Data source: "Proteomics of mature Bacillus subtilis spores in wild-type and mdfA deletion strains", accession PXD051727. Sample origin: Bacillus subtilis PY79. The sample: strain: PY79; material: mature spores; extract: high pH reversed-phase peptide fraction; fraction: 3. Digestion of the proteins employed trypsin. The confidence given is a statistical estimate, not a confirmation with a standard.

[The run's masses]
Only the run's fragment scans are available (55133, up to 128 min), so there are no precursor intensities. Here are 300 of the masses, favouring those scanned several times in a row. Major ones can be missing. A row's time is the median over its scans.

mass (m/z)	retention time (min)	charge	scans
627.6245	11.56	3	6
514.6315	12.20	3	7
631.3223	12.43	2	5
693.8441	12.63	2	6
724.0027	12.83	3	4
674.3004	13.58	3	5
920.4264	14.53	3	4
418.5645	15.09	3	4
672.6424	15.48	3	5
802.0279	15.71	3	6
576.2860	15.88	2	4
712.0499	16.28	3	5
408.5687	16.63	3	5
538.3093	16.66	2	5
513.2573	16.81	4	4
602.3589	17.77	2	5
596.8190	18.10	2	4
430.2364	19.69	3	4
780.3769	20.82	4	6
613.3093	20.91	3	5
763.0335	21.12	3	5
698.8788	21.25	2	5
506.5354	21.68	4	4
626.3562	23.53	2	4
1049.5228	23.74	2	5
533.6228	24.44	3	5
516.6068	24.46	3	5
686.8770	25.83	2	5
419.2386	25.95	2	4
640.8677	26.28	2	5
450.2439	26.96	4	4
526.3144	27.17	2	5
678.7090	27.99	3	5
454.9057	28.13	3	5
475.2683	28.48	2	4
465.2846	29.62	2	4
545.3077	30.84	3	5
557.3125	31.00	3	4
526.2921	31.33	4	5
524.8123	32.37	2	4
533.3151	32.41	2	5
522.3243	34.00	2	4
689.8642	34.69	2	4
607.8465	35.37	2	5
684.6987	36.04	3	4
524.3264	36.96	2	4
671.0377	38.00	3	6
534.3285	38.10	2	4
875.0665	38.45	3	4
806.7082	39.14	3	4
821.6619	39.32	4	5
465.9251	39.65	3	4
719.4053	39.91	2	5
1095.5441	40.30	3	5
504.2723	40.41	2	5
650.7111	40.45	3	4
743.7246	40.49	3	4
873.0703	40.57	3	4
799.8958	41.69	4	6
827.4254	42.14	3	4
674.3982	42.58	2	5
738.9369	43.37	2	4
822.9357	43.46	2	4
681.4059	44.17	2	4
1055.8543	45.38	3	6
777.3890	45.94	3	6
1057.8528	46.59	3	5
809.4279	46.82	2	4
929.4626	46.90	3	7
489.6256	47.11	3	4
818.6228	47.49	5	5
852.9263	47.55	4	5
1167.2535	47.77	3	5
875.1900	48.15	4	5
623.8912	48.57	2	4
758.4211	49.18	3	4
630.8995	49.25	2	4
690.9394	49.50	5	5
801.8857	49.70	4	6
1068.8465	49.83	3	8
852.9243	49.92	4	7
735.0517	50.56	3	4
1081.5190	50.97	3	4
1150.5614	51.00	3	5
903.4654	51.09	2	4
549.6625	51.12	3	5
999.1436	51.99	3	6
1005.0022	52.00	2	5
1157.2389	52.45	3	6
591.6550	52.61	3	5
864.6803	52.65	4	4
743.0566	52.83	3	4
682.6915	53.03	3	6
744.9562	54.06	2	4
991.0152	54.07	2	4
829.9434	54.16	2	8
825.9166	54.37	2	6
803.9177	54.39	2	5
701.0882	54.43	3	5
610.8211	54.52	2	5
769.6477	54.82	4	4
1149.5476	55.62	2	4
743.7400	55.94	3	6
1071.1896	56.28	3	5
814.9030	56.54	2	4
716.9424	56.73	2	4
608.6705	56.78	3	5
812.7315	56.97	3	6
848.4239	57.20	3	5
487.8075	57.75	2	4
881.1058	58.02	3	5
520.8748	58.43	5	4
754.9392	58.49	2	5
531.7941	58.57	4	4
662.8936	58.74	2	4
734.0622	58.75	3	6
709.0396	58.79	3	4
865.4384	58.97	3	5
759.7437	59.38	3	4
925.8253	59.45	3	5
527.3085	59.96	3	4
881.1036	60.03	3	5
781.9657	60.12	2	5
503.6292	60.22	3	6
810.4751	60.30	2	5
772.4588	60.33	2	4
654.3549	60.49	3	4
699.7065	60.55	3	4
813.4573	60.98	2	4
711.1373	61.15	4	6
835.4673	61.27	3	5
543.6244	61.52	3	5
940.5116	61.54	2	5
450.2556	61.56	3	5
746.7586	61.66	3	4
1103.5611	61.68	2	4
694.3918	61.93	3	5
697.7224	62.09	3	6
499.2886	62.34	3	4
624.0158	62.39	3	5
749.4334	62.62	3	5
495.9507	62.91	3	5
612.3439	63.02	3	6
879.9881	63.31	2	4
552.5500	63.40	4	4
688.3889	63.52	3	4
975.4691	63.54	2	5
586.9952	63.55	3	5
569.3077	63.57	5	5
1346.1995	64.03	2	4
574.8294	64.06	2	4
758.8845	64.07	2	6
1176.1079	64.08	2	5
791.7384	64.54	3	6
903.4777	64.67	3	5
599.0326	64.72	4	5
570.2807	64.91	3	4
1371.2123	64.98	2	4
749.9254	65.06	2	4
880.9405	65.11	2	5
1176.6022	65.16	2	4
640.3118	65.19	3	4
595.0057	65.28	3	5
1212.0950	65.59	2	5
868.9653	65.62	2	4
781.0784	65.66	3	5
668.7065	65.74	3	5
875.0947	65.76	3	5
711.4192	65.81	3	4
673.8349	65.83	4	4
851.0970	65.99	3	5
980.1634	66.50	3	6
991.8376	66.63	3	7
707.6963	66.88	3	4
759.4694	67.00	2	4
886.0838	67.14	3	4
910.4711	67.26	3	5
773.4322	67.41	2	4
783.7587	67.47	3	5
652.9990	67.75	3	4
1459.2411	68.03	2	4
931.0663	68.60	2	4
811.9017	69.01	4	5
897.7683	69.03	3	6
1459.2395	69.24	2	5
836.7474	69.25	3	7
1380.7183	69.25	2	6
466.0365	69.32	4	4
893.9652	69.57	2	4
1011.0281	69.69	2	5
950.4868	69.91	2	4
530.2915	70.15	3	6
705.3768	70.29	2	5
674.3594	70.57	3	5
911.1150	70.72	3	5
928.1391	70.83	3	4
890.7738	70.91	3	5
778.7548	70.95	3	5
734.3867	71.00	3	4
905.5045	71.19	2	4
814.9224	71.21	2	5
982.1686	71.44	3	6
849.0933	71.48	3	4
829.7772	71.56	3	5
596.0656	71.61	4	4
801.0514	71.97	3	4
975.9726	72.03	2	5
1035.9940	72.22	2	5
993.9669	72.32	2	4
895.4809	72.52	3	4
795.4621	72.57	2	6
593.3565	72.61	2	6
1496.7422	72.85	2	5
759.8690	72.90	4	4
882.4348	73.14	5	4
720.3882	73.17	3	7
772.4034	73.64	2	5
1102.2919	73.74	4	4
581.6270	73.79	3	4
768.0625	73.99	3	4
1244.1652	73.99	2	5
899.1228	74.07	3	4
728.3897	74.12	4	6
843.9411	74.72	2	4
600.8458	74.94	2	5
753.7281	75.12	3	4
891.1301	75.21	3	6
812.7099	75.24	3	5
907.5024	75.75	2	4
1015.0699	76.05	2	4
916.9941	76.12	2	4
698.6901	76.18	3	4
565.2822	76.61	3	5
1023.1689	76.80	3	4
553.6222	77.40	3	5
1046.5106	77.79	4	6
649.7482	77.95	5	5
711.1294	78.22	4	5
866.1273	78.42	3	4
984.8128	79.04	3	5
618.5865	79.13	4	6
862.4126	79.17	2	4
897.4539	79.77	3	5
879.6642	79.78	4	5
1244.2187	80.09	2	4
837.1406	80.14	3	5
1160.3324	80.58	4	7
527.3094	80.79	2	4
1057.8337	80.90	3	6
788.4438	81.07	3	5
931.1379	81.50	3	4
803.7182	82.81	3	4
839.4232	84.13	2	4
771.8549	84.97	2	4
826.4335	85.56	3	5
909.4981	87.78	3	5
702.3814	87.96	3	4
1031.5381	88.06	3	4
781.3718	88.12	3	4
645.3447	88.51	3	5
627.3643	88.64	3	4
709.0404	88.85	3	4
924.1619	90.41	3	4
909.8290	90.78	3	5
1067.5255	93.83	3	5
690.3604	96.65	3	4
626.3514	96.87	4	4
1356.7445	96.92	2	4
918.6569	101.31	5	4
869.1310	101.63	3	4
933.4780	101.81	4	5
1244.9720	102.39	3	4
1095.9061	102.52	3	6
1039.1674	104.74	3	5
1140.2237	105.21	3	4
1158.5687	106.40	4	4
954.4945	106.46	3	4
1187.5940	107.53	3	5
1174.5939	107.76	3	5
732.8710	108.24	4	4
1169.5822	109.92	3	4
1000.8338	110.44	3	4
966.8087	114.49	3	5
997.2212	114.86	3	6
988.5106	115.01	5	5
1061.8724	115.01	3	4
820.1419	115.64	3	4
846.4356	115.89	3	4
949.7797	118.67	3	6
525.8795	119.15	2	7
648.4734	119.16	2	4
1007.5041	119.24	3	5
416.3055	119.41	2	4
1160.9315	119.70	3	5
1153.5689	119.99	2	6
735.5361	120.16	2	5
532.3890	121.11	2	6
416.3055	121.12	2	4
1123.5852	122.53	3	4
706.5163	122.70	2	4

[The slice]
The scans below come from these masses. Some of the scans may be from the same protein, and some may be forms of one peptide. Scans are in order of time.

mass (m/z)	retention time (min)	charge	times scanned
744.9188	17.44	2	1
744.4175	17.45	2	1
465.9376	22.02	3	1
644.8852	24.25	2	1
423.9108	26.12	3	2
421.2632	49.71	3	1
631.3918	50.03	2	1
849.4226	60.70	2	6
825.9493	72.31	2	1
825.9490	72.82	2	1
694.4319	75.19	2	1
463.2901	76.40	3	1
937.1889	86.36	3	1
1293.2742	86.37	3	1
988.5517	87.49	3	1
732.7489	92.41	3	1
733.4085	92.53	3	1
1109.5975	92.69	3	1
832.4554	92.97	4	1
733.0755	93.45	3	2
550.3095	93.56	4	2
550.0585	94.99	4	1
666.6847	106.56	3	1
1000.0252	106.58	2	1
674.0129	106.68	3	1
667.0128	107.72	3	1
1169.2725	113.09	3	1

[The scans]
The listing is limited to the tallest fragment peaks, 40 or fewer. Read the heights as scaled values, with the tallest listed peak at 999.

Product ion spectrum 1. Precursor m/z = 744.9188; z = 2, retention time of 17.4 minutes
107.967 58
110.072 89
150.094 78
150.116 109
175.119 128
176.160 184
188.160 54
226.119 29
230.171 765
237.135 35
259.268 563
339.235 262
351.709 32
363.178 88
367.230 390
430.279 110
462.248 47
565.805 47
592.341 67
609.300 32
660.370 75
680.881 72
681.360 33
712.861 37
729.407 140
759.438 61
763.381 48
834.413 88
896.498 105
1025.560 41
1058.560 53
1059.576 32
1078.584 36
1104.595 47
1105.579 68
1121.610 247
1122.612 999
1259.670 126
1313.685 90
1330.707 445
Leading candidate: [TMT6plex]-HPQHVTEAALR via the M+1 peak
ID confidence: 99%
Source protein: Transaldolase (tal, P19669)
Ion assignments:
mz,ion
1122.612,y10+i
230.171,whole tag
367.230,b1
339.235,a1
1121.610,y10
729.407,b4
175.119,y1
430.279,y4
896.498,y8
110.072,immonium H
363.178,PQH internal
660.370,y6
592.341,b3
759.438,y7
1058.560,b7
462.248,PQHV internal

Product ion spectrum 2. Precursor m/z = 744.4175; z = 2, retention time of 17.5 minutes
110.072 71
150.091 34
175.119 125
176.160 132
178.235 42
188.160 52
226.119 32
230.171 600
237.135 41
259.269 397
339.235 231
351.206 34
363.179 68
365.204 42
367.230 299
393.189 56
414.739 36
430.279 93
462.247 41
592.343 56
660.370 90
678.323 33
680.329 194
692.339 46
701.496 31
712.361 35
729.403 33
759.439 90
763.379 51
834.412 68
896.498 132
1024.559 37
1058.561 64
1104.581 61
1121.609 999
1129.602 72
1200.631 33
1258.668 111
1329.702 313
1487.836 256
Leading candidate: [TMT6plex]-HPQHVTEAALR
ID confidence: 99%
Source protein: Transaldolase (tal, P19669)
Ion assignments:
mz,ion
1121.609,y10
230.171,whole tag
367.230,b1
1487.836,precursor
339.235,a1
896.498,y8
175.119,y1
430.279,y4
759.439,y7
660.370,y6
1129.602,b8
110.072,immonium H
363.179,PQH internal
1058.561,b7
1104.581,y10-NH3
592.343,b3
692.339,PQHVTE internal
462.247,PQHV internal
237.135,HV internal
1024.559,y9
414.739,b5^2
1200.631,b9
729.403,b4
226.119,PQ internal

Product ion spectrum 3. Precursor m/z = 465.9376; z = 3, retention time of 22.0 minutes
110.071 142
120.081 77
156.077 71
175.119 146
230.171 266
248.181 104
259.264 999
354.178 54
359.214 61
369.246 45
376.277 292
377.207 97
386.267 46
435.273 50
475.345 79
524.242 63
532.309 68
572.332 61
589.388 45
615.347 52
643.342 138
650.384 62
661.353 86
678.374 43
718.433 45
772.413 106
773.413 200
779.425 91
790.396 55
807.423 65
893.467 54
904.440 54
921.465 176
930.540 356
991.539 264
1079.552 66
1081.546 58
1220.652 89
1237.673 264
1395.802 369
Leading candidate: [TMT6plex]-RYEENVK[TMT6plex]
ID confidence: 99%
Source protein: Cytidylate kinase (cmk, P38493)
Ion assignments:
mz,ion
1395.802,precursor
376.277,y1
230.171,whole tag
921.465,b5
779.425,a4
661.353,b3-NH3
475.345,y2
532.309,b2-NH3
807.423,b4
650.384,a3
790.396,b4-NH3
893.467,a5
904.440,b5-NH3
589.388,y3
718.433,y4
678.374,b3

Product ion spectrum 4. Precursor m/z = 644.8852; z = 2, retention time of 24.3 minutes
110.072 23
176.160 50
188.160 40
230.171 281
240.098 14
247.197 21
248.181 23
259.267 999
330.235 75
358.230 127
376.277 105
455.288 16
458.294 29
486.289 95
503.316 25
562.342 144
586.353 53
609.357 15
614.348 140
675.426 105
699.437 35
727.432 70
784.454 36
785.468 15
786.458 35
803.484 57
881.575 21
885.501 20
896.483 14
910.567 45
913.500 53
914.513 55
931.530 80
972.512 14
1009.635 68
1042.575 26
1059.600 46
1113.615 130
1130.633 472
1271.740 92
Leading candidate: [TMT6plex]-QQQLGEK[TMT6plex]
ID confidence: 99%
Source protein: Cytidylate kinase (cmk, P38493)
Ion assignments:
mz,ion
230.171,whole tag
562.342,y3
614.348,b3
358.230,b1
376.277,y1
675.426,y4
486.289,b2
330.235,a1
727.432,b4
803.484,y5
914.513,y6-NH3
913.500,b6
586.353,a3
784.454,b5
699.437,a4
786.458,y5-NH3
458.294,a2
885.501,a6
785.468,y5-H2O

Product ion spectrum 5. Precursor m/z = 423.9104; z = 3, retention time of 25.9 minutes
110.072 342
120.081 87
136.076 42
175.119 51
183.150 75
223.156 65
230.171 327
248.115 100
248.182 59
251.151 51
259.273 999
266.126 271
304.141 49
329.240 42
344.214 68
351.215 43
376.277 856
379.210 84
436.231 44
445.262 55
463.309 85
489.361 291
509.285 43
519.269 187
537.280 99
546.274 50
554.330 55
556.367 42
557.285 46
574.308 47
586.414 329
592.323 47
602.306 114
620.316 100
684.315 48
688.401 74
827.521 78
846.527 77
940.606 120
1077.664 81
Leading candidate: GAHIGTM[Oxidation]PLK[TMT6plex]
ID confidence: 99%
Source protein: Transaldolase (tal, P19669)
Ion assignments:
mz,ion
376.277,y1
110.072,immonium H
586.414,y3
230.171,whole tag
489.361,y2
266.126,b3
519.269,b6-H2O
940.606,y7-CH4SO
248.115,b3-H2O
620.316,b7-CH4SO
537.280,b6
379.210,b4
1077.664,y8-CH4SO
827.521,y6-CH4SO
223.156,HI-CO internal
251.151,HI internal
684.315,b7
436.231,b5
351.215,a4
509.285,a6

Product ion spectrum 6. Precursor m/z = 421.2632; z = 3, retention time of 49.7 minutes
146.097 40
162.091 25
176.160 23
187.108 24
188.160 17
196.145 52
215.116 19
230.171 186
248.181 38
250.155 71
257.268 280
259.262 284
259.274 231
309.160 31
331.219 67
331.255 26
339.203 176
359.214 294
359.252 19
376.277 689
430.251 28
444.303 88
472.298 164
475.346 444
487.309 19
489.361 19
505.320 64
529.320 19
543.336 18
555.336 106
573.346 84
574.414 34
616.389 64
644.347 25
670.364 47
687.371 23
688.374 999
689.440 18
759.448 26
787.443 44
Leading candidate: [TMT6plex]-EITDVVK[TMT6plex]
ID confidence: 99%
Source protein: Transaldolase (tal, P19669)
Ion assignments:
mz,ion
688.374,b4
376.277,y1
475.346,y2
359.214,b1
230.171,whole tag
472.298,b2
555.336,b3-H2O
444.303,a2
573.346,b3
331.219,a1
670.364,b4-H2O
787.443,b5
574.414,y3
759.448,a5
359.252,y1-NH3
689.440,y4

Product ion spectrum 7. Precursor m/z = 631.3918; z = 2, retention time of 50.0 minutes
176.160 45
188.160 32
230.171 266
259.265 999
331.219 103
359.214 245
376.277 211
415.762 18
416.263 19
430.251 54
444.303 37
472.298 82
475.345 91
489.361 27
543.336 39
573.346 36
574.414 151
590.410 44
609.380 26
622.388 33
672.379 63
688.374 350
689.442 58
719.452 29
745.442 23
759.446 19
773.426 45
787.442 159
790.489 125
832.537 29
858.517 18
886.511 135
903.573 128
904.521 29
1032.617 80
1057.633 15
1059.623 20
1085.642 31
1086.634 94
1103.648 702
Same neutral mass as scan 6, in a different charge state and at about the same time. The peaks in common include scan 6's b2, b3, b4, b5, y1, y2, y3 and y4.
Leading candidate: [TMT6plex]-EITDVVK[TMT6plex]
ID confidence: 98%
Source protein: Transaldolase (tal, P19669)
Ion assignments:
mz,ion
688.374,b4
230.171,whole tag
359.214,b1
376.277,y1
787.442,b5
574.414,y3
886.511,b6
903.573,y6
790.489,y5
331.219,a1
475.345,y2
472.298,b2
689.442,y4
444.303,a2
573.346,b3
622.388,precursor-H2O^2
759.446,a5
858.517,a6

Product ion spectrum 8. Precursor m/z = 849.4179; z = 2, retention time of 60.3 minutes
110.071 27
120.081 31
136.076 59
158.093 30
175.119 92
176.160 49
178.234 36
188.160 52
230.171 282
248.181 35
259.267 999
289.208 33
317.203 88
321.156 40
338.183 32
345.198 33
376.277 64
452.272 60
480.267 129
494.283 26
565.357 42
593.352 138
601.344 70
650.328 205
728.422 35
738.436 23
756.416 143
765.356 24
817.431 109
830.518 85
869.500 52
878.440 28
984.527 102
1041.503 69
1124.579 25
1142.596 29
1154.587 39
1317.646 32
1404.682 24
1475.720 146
Leading candidate: [TMT6plex]-SYIYIDTGAM[Oxidation]YR
ID confidence: 90%
Source protein: Cytidylate kinase (cmk, P38493)
Ion assignments:
mz,ion
230.171,whole tag
650.328,y6-CH4SO
756.416,b4
593.352,b3
480.267,b2
817.431,precursor-CH4SO^2
984.527,b6
175.119,y1
317.203,b1
1041.503,y9-CH4SO
452.272,a2
136.076,immonium Y
869.500,b5
565.357,a3
321.156,y2-NH3
1154.587,y10-CH4SO
728.422,a4
289.208,a1
338.183,y2
1317.646,y11-CH4SO
158.093,y1-NH3
1142.596,b8
878.440,y8-CH4SO
1124.579,b8-H2O
765.356,y7-CH4SO

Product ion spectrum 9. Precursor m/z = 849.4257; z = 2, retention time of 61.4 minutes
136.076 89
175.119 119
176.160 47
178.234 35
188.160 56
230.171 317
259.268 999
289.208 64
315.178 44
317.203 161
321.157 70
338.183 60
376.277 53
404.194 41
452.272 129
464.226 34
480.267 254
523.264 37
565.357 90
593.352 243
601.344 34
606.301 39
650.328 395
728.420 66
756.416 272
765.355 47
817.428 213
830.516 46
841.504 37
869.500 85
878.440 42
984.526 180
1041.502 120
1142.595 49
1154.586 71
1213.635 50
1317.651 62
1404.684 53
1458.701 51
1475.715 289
The same precursor as scan 8. Shared peaks include scan 8's b2, b3, b4, b5, b6, b8, y1 and y2.
Leading candidate: [TMT6plex]-SYIYIDTGAM[Oxidation]YR
ID confidence: 99%
Source protein: Cytidylate kinase (cmk, P38493)
Ion assignments:
mz,ion
650.328,y6-CH4SO
230.171,whole tag
756.416,b4
480.267,b2
593.352,b3
817.428,precursor-CH4SO^2
984.526,b6
317.203,b1
452.272,a2
1041.502,y9-CH4SO
175.119,y1
565.357,a3
136.076,immonium Y
869.500,b5
1154.586,y10-CH4SO
321.157,y2-NH3
728.420,a4
289.208,a1
1317.651,y11-CH4SO
338.183,y2
1213.635,b9
1142.595,b8
765.355,y7-CH4SO
878.440,y8-CH4SO
841.504,a5

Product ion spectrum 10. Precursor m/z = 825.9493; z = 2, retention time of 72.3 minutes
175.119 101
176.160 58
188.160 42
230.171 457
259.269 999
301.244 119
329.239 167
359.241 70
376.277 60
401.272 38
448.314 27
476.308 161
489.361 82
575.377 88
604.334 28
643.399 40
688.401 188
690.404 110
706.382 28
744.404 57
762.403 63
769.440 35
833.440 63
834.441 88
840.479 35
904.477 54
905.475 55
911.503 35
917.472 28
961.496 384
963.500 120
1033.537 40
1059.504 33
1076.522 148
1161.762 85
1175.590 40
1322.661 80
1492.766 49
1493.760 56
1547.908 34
Leading candidate: [TMT6plex]-VFVN[Deamidated]GTDVTEAIR
ID confidence: 99%
Source protein: Cytidylate kinase (cmk, P38493)
Ion assignments:
mz,ion
230.171,whole tag
961.496,y9
688.401,y6
329.239,b1
476.308,b2
1076.522,y10
963.500,b7
301.244,a1
690.404,b4
175.119,y1
575.377,b3
1322.661,y12
359.241,y3
905.475,y8+i
904.477,y8
1175.590,y11
1059.504,y10-NH3
448.314,a2

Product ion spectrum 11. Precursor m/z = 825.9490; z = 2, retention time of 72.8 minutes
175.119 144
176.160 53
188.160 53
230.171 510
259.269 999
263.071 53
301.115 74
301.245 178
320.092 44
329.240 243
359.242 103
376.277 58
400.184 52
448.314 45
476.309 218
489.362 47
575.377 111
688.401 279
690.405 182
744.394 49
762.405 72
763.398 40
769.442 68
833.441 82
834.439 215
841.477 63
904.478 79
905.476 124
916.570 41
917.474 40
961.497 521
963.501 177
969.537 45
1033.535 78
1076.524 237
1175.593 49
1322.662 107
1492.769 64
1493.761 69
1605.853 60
The same precursor as scan 10. Recurring here: scan 10's y1, y3, y6, y8, y9, y10, y11 and y12.
Leading candidate: [TMT6plex]-VFVN[Deamidated]GTDVTEAIR
ID confidence: 99%
Source protein: Cytidylate kinase (cmk, P38493)
Ion assignments:
mz,ion
961.497,y9
230.171,whole tag
688.401,y6
329.240,b1
1076.524,y10
476.309,b2
690.405,b4
301.245,a1
963.501,b7
175.119,y1
575.377,b3
1322.662,y12
359.242,y3
904.478,y8
1175.593,y11
448.314,a2

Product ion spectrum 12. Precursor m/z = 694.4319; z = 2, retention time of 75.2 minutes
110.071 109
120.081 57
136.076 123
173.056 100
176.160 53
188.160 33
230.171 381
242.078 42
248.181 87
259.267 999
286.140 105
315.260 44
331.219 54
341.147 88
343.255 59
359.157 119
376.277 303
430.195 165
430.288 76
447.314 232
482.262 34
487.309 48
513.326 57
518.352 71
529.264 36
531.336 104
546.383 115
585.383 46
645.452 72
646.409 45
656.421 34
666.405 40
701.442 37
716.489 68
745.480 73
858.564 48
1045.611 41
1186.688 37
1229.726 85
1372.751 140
Leading candidate: [TMT6plex]-ILEAVEQK[TMT6plex]
ID confidence: 90%
Source protein: Cytidylate kinase (cmk, P38493)
Ion assignments:
mz,ion
230.171,whole tag
376.277,y1
343.255,b1
487.309,y2-NH3
585.383,b3
315.260,a1
1045.611,y7
656.421,b4

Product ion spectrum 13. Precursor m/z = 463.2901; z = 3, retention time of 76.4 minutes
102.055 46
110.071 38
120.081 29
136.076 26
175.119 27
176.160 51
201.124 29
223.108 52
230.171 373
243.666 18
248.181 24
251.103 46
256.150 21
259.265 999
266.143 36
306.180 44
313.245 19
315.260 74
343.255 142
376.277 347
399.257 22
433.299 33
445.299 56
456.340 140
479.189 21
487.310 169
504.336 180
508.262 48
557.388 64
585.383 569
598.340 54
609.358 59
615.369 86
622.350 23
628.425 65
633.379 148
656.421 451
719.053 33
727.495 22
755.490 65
Same neutral mass as scan 12, at another charge. Shared peaks include scan 12's b1, b3, b4 and y1.
Leading candidate: [TMT6plex]-ILEAVEQK[TMT6plex]
ID confidence: 99%
Source protein: Cytidylate kinase (cmk, P38493)
Ion assignments:
mz,ion
585.383,b3
656.421,b4
230.171,whole tag
376.277,y1
504.336,y2
487.310,y2-NH3
633.379,y3
343.255,b1
456.340,b2
615.369,y3-H2O
315.260,a1
628.425,a4
755.490,b5
557.388,a3
102.055,immonium E
727.495,a5

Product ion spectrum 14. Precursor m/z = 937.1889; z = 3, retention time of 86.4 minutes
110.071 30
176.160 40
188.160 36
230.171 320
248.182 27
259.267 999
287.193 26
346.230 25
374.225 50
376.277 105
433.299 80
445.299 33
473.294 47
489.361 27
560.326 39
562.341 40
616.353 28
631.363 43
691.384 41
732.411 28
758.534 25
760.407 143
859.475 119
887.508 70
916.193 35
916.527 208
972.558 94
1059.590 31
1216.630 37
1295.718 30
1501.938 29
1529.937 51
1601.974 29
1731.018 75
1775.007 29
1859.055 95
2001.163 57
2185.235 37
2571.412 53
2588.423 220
Leading candidate: [TMT6plex]-GSVSAEVISLK[TMT6plex]AEEM[Oxidation]IEEGK[TMT6plex]
ID confidence: 99%
Source protein: Transaldolase (tal, P19669)
Ion assignments:
mz,ion
230.171,whole tag
760.407,b6
859.475,b7
376.277,y1
1859.055,b14
972.558,b8
433.299,y2
887.508,y6-CH4SO
1529.937,b11
374.225,b2
473.294,b3
631.363,b5
691.384,y4
562.341,y3
560.326,b4
1216.630,y9-CH4SO
445.299,a3
1059.590,b9
1501.938,a11
732.411,a6
287.193,b1
346.230,a2

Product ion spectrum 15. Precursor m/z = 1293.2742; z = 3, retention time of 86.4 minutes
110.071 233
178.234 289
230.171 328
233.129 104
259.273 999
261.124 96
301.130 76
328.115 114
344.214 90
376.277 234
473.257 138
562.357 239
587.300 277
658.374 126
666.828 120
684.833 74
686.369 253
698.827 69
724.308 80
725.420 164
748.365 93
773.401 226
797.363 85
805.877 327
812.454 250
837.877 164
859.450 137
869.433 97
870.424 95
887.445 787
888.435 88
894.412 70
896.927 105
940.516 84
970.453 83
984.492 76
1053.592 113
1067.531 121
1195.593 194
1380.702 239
Leading candidate: [TMT6plex]-NENVSNPM[Oxidation]QHYDLSEAPYYPDDLQSYWK[TMT6plex]
ID confidence: 99%
Source protein: Uncharacterized protein YxbC (yxbC, P46327)
Ion assignments:
mz,ion
887.445,b6
230.171,whole tag
587.300,b3
686.369,b4
812.454,y4
1380.702,y9
562.357,y2
376.277,y1
110.071,immonium H
773.401,b5
1195.593,b9-CH4SO
837.877,b12^2
725.420,y3
473.257,b2
859.450,a6
658.374,a4
1067.531,b8-CH4SO
328.115,PDD internal
1053.592,y6
233.129,PY-CO internal
869.433,b6-H2O
261.124,PY internal
870.424,b6-NH3
344.214,b1
940.516,y5
984.492,b7
301.130,HY internal
894.412,b13^2
698.827,b10^2

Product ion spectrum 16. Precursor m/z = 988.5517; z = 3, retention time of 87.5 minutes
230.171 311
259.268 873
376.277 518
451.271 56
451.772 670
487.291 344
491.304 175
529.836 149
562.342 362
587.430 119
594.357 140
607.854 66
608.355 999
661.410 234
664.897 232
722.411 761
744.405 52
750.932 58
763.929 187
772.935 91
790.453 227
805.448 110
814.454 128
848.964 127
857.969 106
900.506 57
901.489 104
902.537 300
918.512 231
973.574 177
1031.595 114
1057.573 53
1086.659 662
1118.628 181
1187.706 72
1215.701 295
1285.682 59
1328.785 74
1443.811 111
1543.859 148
Leading candidate: [TMT6plex]-K[TMT6plex]AEDALEIDTTSLSIQEVADK[TMT6plex]
ID confidence: 99%
Source protein: Cytidylate kinase (cmk, P38493)
Ion assignments:
mz,ion
608.355,b7^2
722.411,b9^2
451.772,b4^2
1086.659,b6
376.277,y1
562.342,y3
487.291,b5^2
230.171,whole tag
902.537,b4
1215.701,b7
661.410,y4
664.897,b8^2
918.512,y6
790.453,y5
763.929,b10-H2O^2
1118.628,y8
973.574,b5
491.304,y2
814.454,b11-H2O^2
587.430,b1
1031.595,y7
1443.811,b9
857.969,b12-H2O^2
901.489,y6-NH3
772.935,b10^2
1328.785,b8
1187.706,a7
1285.682,b20-H2O^2
900.506,y6-H2O

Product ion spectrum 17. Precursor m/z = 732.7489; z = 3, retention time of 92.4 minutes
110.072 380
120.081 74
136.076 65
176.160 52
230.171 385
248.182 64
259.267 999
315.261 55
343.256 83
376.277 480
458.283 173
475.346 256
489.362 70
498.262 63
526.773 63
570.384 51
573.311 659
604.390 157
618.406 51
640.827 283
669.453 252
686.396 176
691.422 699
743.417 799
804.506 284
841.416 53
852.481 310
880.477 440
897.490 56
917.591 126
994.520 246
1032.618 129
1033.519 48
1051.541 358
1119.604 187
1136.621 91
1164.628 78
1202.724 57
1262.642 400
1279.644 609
Leading candidate: [TMT6plex]-LDDIGHNGLDLISEVK[TMT6plex]
ID confidence: 99%
Source protein: Transaldolase (tal, P19669)
Ion assignments:
mz,ion
743.417,b5
691.422,y4
573.311,b3
1279.644,b10
376.277,y1
880.477,b6
230.171,whole tag
110.072,immonium H
1051.541,b8
852.481,a6
804.506,y5
475.346,y2
994.520,b7
686.396,b4
458.283,b2
604.390,y3
1032.618,y7
917.591,y6
343.256,b1
1164.628,b9
1202.724,y9
315.261,a1

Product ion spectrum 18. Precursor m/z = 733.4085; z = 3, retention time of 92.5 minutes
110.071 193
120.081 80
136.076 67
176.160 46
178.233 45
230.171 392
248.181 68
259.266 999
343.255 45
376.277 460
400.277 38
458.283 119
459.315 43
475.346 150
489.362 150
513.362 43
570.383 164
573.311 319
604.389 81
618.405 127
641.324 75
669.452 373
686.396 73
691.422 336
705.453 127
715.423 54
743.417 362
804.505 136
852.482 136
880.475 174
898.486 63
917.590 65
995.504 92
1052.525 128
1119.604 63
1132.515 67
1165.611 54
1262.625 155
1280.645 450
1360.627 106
Leading candidate: [TMT6plex]-LDDIGHN[Deamidated]GLDLISEVK[TMT6plex] via the M+1 peak
ID confidence: 90%
Source protein: Transaldolase (tal, P19669)
Ion assignments:
mz,ion
376.277,y1
1280.645,b10
230.171,whole tag
743.417,b5
691.422,y4
573.311,b3
110.071,immonium H
880.475,b6
1262.625,b10-H2O
475.346,y2
804.505,y5
852.482,a6
1052.525,b8
458.283,b2
995.504,b7
604.389,y3
686.396,b4
917.590,y6
1165.611,b9
715.423,a5
343.255,b1

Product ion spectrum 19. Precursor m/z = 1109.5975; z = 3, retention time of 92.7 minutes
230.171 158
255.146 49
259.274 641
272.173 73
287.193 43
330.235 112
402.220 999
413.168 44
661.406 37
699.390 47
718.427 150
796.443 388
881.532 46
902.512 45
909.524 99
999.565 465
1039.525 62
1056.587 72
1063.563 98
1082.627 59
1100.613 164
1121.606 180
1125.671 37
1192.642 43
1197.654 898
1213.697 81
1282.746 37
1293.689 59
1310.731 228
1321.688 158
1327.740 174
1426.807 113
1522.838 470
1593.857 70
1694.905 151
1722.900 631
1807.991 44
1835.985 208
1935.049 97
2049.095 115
Leading candidate: [TMT6plex]-GDPPK[TMT6plex]EDLPDAEIVNLTPGTM[Oxidation]LYLPR via the M+1 peak
ID confidence: 95%
Source protein: Uncharacterized protein YxbC (yxbC, P46327)
Ion assignments:
mz,ion
402.220,b2
1197.654,b7
1722.900,b12
999.565,y9-CH4SO
796.443,PPK[TMT6plex]ED internal
1310.731,b8
1835.985,b13
1327.740,y12-CH4SO
1100.613,y10-CH4SO
230.171,whole tag
1694.905,a12
2049.095,b15
1426.807,y13-CH4SO
909.524,PPK[TMT6plex]EDL internal
1063.563,y9
1935.049,b14
1213.697,y11-CH4SO
272.173,y2
1593.857,b11
1082.627,b6
255.146,y2-NH3
699.390,PK[TMT6plex]ED internal
902.512,y8-CH4SO
1807.991,a13
413.168,PDAE internal
287.193,b1
661.406,y5
1282.746,a8

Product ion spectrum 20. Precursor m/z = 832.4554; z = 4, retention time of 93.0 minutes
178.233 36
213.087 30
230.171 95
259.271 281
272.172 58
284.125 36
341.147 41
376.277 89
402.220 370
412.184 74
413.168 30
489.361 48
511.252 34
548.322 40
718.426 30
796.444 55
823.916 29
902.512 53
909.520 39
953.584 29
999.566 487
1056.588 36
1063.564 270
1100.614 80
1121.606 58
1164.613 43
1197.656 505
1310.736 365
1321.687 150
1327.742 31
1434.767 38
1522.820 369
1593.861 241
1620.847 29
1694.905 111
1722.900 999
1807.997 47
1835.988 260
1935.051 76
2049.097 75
Leading candidate: [TMT6plex]-GDPPK[TMT6plex]EDLPDAEIVNLTPGTM[Oxidation]LYLPR via the M+1 peak
ID confidence: 95%
Source protein: Uncharacterized protein YxbC (yxbC, P46327)
Ion assignments:
mz,ion
1722.900,b12
1197.656,b7
999.566,y9-CH4SO
402.220,b2
1522.820,b10
1310.736,b8
1063.564,y9
1835.988,b13
1593.861,b11
1694.905,a12
230.171,whole tag
1100.614,y10-CH4SO
1935.051,b14
2049.097,b15
272.172,y2
796.444,PPK[TMT6plex]ED internal
902.512,y8-CH4SO
1807.997,a13
1164.613,y10
548.322,y4
284.125,PDA internal
1327.742,y12-CH4SO
413.168,PDAE internal
213.087,DP internal
953.584,b5

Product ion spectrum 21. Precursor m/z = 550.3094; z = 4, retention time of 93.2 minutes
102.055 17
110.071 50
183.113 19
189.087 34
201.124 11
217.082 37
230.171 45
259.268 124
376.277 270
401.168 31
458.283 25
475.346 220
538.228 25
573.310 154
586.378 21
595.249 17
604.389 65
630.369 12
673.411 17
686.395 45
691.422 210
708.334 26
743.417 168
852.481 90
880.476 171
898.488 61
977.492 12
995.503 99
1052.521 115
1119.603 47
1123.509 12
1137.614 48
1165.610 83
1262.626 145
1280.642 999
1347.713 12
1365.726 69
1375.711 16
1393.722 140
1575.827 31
Leading candidate: [TMT6plex]-LDDIGHN[Deamidated]GLDLISEVK[TMT6plex] via the M+1 peak
ID confidence: 90%
Source protein: Transaldolase (tal, P19669)
Ion assignments:
mz,ion
1280.642,b10
376.277,y1
475.346,y2
691.422,y4
880.476,b6
743.417,b5
573.310,b3
1262.626,b10-H2O
1393.722,b11
1052.521,b8
995.503,b7
852.481,a6
1165.610,b9
1365.726,a11
604.389,y3
110.071,immonium H
1137.614,a9
686.395,b4
230.171,whole tag
217.082,SE internal
189.087,SE-CO internal
401.168,DDIG internal
1575.827,b13-H2O
458.283,b2
586.378,y3-H2O
183.113,IS-H2O internal
102.055,immonium E
673.411,y4-H2O
1375.711,b11-H2O
977.492,b7-H2O
201.124,IS internal

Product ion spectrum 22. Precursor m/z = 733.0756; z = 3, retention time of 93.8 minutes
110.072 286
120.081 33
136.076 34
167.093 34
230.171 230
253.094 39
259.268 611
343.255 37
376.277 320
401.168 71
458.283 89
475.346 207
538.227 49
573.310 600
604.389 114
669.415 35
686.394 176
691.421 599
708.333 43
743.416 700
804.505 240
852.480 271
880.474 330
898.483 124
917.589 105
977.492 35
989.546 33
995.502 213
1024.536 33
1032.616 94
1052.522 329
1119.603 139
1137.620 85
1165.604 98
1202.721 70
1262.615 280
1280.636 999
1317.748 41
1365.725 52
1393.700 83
Against scan 17, the neutral mass is about 0.98 Da heavier. The peaks in common include scan 17's y1, y2, y3, y4, y5, y6, y7 and y9. Shifted by that mass: scan 17's b7 to 995.502, b8 to 1052.522, b9 to 1165.604, b10 to 1280.636.
Leading candidate: [TMT6plex]-LDDIGHN[Deamidated]GLDLISEVK[TMT6plex]
ID confidence: 99%
Source protein: Transaldolase (tal, P19669)
Ion assignments:
mz,ion
1280.636,b10
743.416,b5
573.310,b3
691.421,y4
880.474,b6
1052.522,b8
376.277,y1
110.072,immonium H
1262.615,b10-H2O
852.480,a6
804.505,y5
230.171,whole tag
995.502,b7
475.346,y2
686.394,b4
604.389,y3
917.589,y6
1165.604,b9
1032.616,y7
458.283,b2
1137.620,a9
401.168,DDIG internal
1202.721,y9
1317.748,y10
253.094,HN[Deamidated] internal
343.255,b1
977.492,b7-H2O

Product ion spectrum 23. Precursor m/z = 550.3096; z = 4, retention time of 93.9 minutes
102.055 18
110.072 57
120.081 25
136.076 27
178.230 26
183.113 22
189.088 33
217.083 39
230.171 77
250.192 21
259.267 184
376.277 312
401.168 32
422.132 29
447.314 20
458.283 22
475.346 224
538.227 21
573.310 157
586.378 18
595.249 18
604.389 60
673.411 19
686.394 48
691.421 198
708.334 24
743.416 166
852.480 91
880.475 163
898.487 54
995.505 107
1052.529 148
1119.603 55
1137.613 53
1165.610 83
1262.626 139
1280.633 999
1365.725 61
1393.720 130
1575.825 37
Leading candidate: [TMT6plex]-LDDIGHN[Deamidated]GLDLISEVK[TMT6plex] via the M+1 peak
ID confidence: 90%
Source protein: Transaldolase (tal, P19669)
Ion assignments:
mz,ion
1280.633,b10
376.277,y1
475.346,y2
691.421,y4
743.416,b5
880.475,b6
573.310,b3
1052.529,b8
1262.626,b10-H2O
1393.720,b11
995.505,b7
852.480,a6
1165.610,b9
230.171,whole tag
1365.725,a11
604.389,y3
110.072,immonium H
1137.613,a9
686.394,b4
217.083,SE internal
1575.825,b13-H2O
189.088,SE-CO internal
401.168,DDIG internal
458.283,b2
673.411,y4-H2O
102.055,immonium E
586.378,y3-H2O

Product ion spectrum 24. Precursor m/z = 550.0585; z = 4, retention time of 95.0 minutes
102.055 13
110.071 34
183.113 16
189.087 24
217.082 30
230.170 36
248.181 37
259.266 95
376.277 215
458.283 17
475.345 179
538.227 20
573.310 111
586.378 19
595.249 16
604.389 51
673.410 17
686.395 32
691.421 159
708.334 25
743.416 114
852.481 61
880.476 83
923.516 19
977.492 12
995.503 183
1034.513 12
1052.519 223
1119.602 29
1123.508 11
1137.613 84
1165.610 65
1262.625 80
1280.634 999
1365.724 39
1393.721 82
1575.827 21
The same neutral mass as scan 22, in a different charge state. Shared peaks include that scan's b7, b8, b9, b10, y1, y2, y3 and y4.
Leading candidate: [TMT6plex]-LDDIGHN[Deamidated]GLDLISEVK[TMT6plex]
ID confidence: 99%
Source protein: Transaldolase (tal, P19669)
Ion assignments:
mz,ion
1280.634,b10
1052.519,b8
376.277,y1
995.503,b7
475.345,y2
691.421,y4
743.416,b5
573.310,b3
1137.613,a9
880.476,b6
1393.721,b11
1262.625,b10-H2O
1165.610,b9
852.481,a6
604.389,y3
1365.724,a11
230.170,whole tag
110.071,immonium H
686.395,b4
217.082,SE internal
189.087,SE-CO internal
1575.827,b13-H2O
586.378,y3-H2O
673.410,y4-H2O
458.283,b2
102.055,immonium E
1034.513,b8-H2O
977.492,b7-H2O

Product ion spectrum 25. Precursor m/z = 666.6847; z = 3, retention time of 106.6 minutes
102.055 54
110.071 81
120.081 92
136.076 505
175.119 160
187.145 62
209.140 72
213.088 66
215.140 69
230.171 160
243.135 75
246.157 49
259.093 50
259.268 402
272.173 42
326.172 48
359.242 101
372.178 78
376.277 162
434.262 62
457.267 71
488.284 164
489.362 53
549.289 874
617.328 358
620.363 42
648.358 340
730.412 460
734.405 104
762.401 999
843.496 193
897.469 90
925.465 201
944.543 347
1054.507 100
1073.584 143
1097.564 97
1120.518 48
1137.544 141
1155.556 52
Leading candidate: [TMT6plex]-GFDVNYETLIEEIAR
ID confidence: 99%
Source protein: Cytidylate kinase (cmk, P38493)
Ion assignments:
mz,ion
762.401,b5
549.289,b3
136.076,immonium Y
730.412,y6
617.328,y5
944.543,y8
648.358,b4
925.465,b6
843.496,y7
488.284,y4
230.171,whole tag
175.119,y1
1073.584,y9
1137.544,b8-H2O
734.405,a5
359.242,y3
1054.507,b7
120.081,immonium F
897.469,a6
372.178,IEE internal
243.135,IE internal
457.267,ETLI internal
215.140,TL internal
434.262,b2
187.145,TL-CO internal
102.055,immonium E
1155.556,b8
259.093,EE internal
246.157,y2
620.363,a4

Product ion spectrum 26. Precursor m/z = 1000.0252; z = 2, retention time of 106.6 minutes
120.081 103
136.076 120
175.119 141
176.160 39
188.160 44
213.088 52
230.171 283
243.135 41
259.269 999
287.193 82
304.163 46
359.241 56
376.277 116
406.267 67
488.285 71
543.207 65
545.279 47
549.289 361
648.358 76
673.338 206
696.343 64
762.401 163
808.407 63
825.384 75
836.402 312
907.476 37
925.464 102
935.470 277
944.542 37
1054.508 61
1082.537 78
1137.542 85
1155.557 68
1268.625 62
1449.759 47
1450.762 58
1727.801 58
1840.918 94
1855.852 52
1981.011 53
Leading candidate: [TMT6plex]-GFDVNYETLIEEIAR via the M+1 peak
ID confidence: 99%
Source protein: Cytidylate kinase (cmk, P38493)
Ion assignments:
mz,ion
549.289,b3
230.171,whole tag
762.401,b5
175.119,y1
136.076,immonium Y
120.081,immonium F
925.464,b6
1137.542,b8-H2O
287.193,b1
648.358,b4
488.285,y4
1155.557,b8
406.267,a2
1054.508,b7
1450.762,y12+i
359.241,y3
1449.759,y12
944.542,y8

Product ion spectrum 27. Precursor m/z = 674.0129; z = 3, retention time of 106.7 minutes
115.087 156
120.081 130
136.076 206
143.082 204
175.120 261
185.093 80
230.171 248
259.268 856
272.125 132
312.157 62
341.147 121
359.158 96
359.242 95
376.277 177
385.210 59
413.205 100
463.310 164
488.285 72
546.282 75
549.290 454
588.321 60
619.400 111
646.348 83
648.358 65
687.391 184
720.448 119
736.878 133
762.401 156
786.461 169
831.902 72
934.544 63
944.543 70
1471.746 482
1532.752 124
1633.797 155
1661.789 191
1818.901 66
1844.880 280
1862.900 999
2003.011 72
Relative to scan 25, this peptide measures about 21.98 Da heavier. Shared peaks include scan 25's b3, b4, b5, y1, y3, y4 and y8.
Leading candidate: [TMT6plex]-GFDVNYETLIEEIAR and a sodium ion in place of a proton (+21.982 Da), position not fixed by the fragments
ID confidence: 90%
Source protein: Cytidylate kinase (cmk, P38493)
Ion assignments:
mz,ion
1471.746,y12
549.290,b3
175.120,y1
230.171,whole tag
136.076,immonium Y
1661.789,b12
762.401,b5
1633.797,a12
120.081,immonium F
1532.752,b11
359.242,y3
488.285,y4
944.543,y8
648.358,b4

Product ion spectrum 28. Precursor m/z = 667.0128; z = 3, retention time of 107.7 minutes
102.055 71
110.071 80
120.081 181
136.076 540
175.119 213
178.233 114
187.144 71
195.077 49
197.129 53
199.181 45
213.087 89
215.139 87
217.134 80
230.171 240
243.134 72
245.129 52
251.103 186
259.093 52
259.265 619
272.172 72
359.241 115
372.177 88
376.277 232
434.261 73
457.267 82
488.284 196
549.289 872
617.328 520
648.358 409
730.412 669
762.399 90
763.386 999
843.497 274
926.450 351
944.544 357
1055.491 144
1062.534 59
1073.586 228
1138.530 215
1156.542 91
Relative to scan 25, the neutral mass is about 0.98 Da heavier. The peaks in common include scan 25's y1, y3, y4, y5, y6, y7, y8 and y9. Moved by the same mass: scan 25's b5 to 763.386, b6 to 926.450, b7 to 1055.491, b8 to 1156.542.
Leading candidate: [TMT6plex]-GFDVN[Deamidated]YETLIEEIAR
ID confidence: 99%
Source protein: Cytidylate kinase (cmk, P38493)
Ion assignments:
mz,ion
763.386,b5
549.289,b3
730.412,y6
136.076,immonium Y
617.328,y5
648.358,b4
944.544,y8
926.450,b6
843.497,y7
230.171,whole tag
1073.586,y9
1138.530,b8-H2O
175.119,y1
488.284,y4
120.081,immonium F
1055.491,b7
359.241,y3
1156.542,b8
372.177,IEE internal
215.139,TL internal
457.267,ETLI internal
434.261,b2
243.134,IE internal
102.055,immonium E
187.144,TL-CO internal
197.129,TL-H2O internal
259.093,EE internal

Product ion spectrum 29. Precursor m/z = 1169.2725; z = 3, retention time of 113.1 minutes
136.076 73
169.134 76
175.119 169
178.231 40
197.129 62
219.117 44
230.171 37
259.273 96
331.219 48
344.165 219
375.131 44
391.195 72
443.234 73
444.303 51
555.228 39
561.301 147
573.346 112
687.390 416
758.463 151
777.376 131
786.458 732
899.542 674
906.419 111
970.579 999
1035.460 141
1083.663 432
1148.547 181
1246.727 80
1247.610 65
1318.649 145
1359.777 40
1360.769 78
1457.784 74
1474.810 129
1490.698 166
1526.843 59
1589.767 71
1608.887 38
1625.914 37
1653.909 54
Leading candidate: [TMT6plex]-TLENVLAIYNNPVM[Oxidation]VVGDAVIEESEGITDR
ID confidence: 99%
Source protein: Uncharacterized protein YxbC (yxbC, P46327)
Ion assignments:
mz,ion
970.579,b7
786.458,b5
899.542,b6
1083.663,b8
687.390,b4
344.165,PVM[Oxidation] internal
1148.547,y10
175.119,y1
1490.698,y14
758.463,a5
561.301,y5
1318.649,y12
1035.460,y9
777.376,y7
1474.810,b11
573.346,b3
906.419,y8
1246.727,b9
1360.769,b10
169.134,PV-CO internal
1457.784,b11-NH3
443.234,PVM[Oxidation]V internal
136.076,immonium Y
391.195,y3
1589.767,y15
1247.610,y11
197.129,PV internal
1653.909,b13-NH3
444.303,b2
331.219,b1
230.171,whole tag

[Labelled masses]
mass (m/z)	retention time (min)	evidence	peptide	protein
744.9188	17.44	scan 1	[TMT6plex]-HPQHVTEAALR via the M+1 peak	tal
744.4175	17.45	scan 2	[TMT6plex]-HPQHVTEAALR	tal
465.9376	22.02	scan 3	[TMT6plex]-RYEENVK[TMT6plex]	cmk
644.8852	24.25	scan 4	[TMT6plex]-QQQLGEK[TMT6plex]	cmk
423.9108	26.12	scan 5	GAHIGTM[Oxidation]PLK[TMT6plex]	tal
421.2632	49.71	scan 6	[TMT6plex]-EITDVVK[TMT6plex]	tal
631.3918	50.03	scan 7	[TMT6plex]-EITDVVK[TMT6plex]	tal
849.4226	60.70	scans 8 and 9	[TMT6plex]-SYIYIDTGAM[Oxidation]YR	cmk
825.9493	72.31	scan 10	[TMT6plex]-VFVN[Deamidated]GTDVTEAIR	cmk
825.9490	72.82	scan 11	[TMT6plex]-VFVN[Deamidated]GTDVTEAIR	cmk
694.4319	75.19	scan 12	[TMT6plex]-ILEAVEQK[TMT6plex]	cmk
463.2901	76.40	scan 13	[TMT6plex]-ILEAVEQK[TMT6plex]	cmk
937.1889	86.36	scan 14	[TMT6plex]-GSVSAEVISLK[TMT6plex]AEEM[Oxidation]IEEGK[TMT6plex]	tal
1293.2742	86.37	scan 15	[TMT6plex]-NENVSNPM[Oxidation]QHYDLSEAPYYPDDLQSYWK[TMT6plex]	yxbC
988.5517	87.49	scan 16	[TMT6plex]-K[TMT6plex]AEDALEIDTTSLSIQEVADK[TMT6plex]	cmk
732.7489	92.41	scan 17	[TMT6plex]-LDDIGHNGLDLISEVK[TMT6plex]	tal
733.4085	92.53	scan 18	[TMT6plex]-LDDIGHN[Deamidated]GLDLISEVK[TMT6plex] via the M+1 peak	tal
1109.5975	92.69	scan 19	[TMT6plex]-GDPPK[TMT6plex]EDLPDAEIVNLTPGTM[Oxidation]LYLPR via the M+1 peak	yxbC
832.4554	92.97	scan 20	[TMT6plex]-GDPPK[TMT6plex]EDLPDAEIVNLTPGTM[Oxidation]LYLPR via the M+1 peak	yxbC
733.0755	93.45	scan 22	[TMT6plex]-LDDIGHN[Deamidated]GLDLISEVK[TMT6plex]	tal
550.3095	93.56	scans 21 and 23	[TMT6plex]-LDDIGHN[Deamidated]GLDLISEVK[TMT6plex] via the M+1 peak	tal
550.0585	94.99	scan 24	[TMT6plex]-LDDIGHN[Deamidated]GLDLISEVK[TMT6plex]	tal
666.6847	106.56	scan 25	[TMT6plex]-GFDVNYETLIEEIAR	cmk
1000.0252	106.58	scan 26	[TMT6plex]-GFDVNYETLIEEIAR via the M+1 peak	cmk
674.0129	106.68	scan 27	[TMT6plex]-GFDVNYETLIEEIAR and a sodium ion in place of a proton (+21.982 Da), position not fixed by the fragments	cmk
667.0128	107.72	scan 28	[TMT6plex]-GFDVN[Deamidated]YETLIEEIAR	cmk
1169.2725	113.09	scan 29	[TMT6plex]-TLENVLAIYNNPVM[Oxidation]VVGDAVIEESEGITDR	yxbC

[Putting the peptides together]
- Scans 1, 2, 5, 6, 7, 14, 17, 18, 21, 22, 23 and 24: 5 peptides of Transaldolase (tal, P19669). These scans cover residues 46-72, 134-149 and 168-188 of its 212 residues.
- Scans 3, 4, 8, 9, 10, 11, 12, 13, 16, 25, 26, 27 and 28: 7 peptides of Cytidylate kinase (cmk, P38493). These scans cover residues 29-40, 79-91, 116-122, 157-163, 165-179 and 194-222 of its 224 residues.
- Scans 15, 19, 20 and 29: 3 peptides of Uncharacterized protein YxbC (yxbC, P46327). These scans cover residues 51-80 and 167-220 of its 330 residues.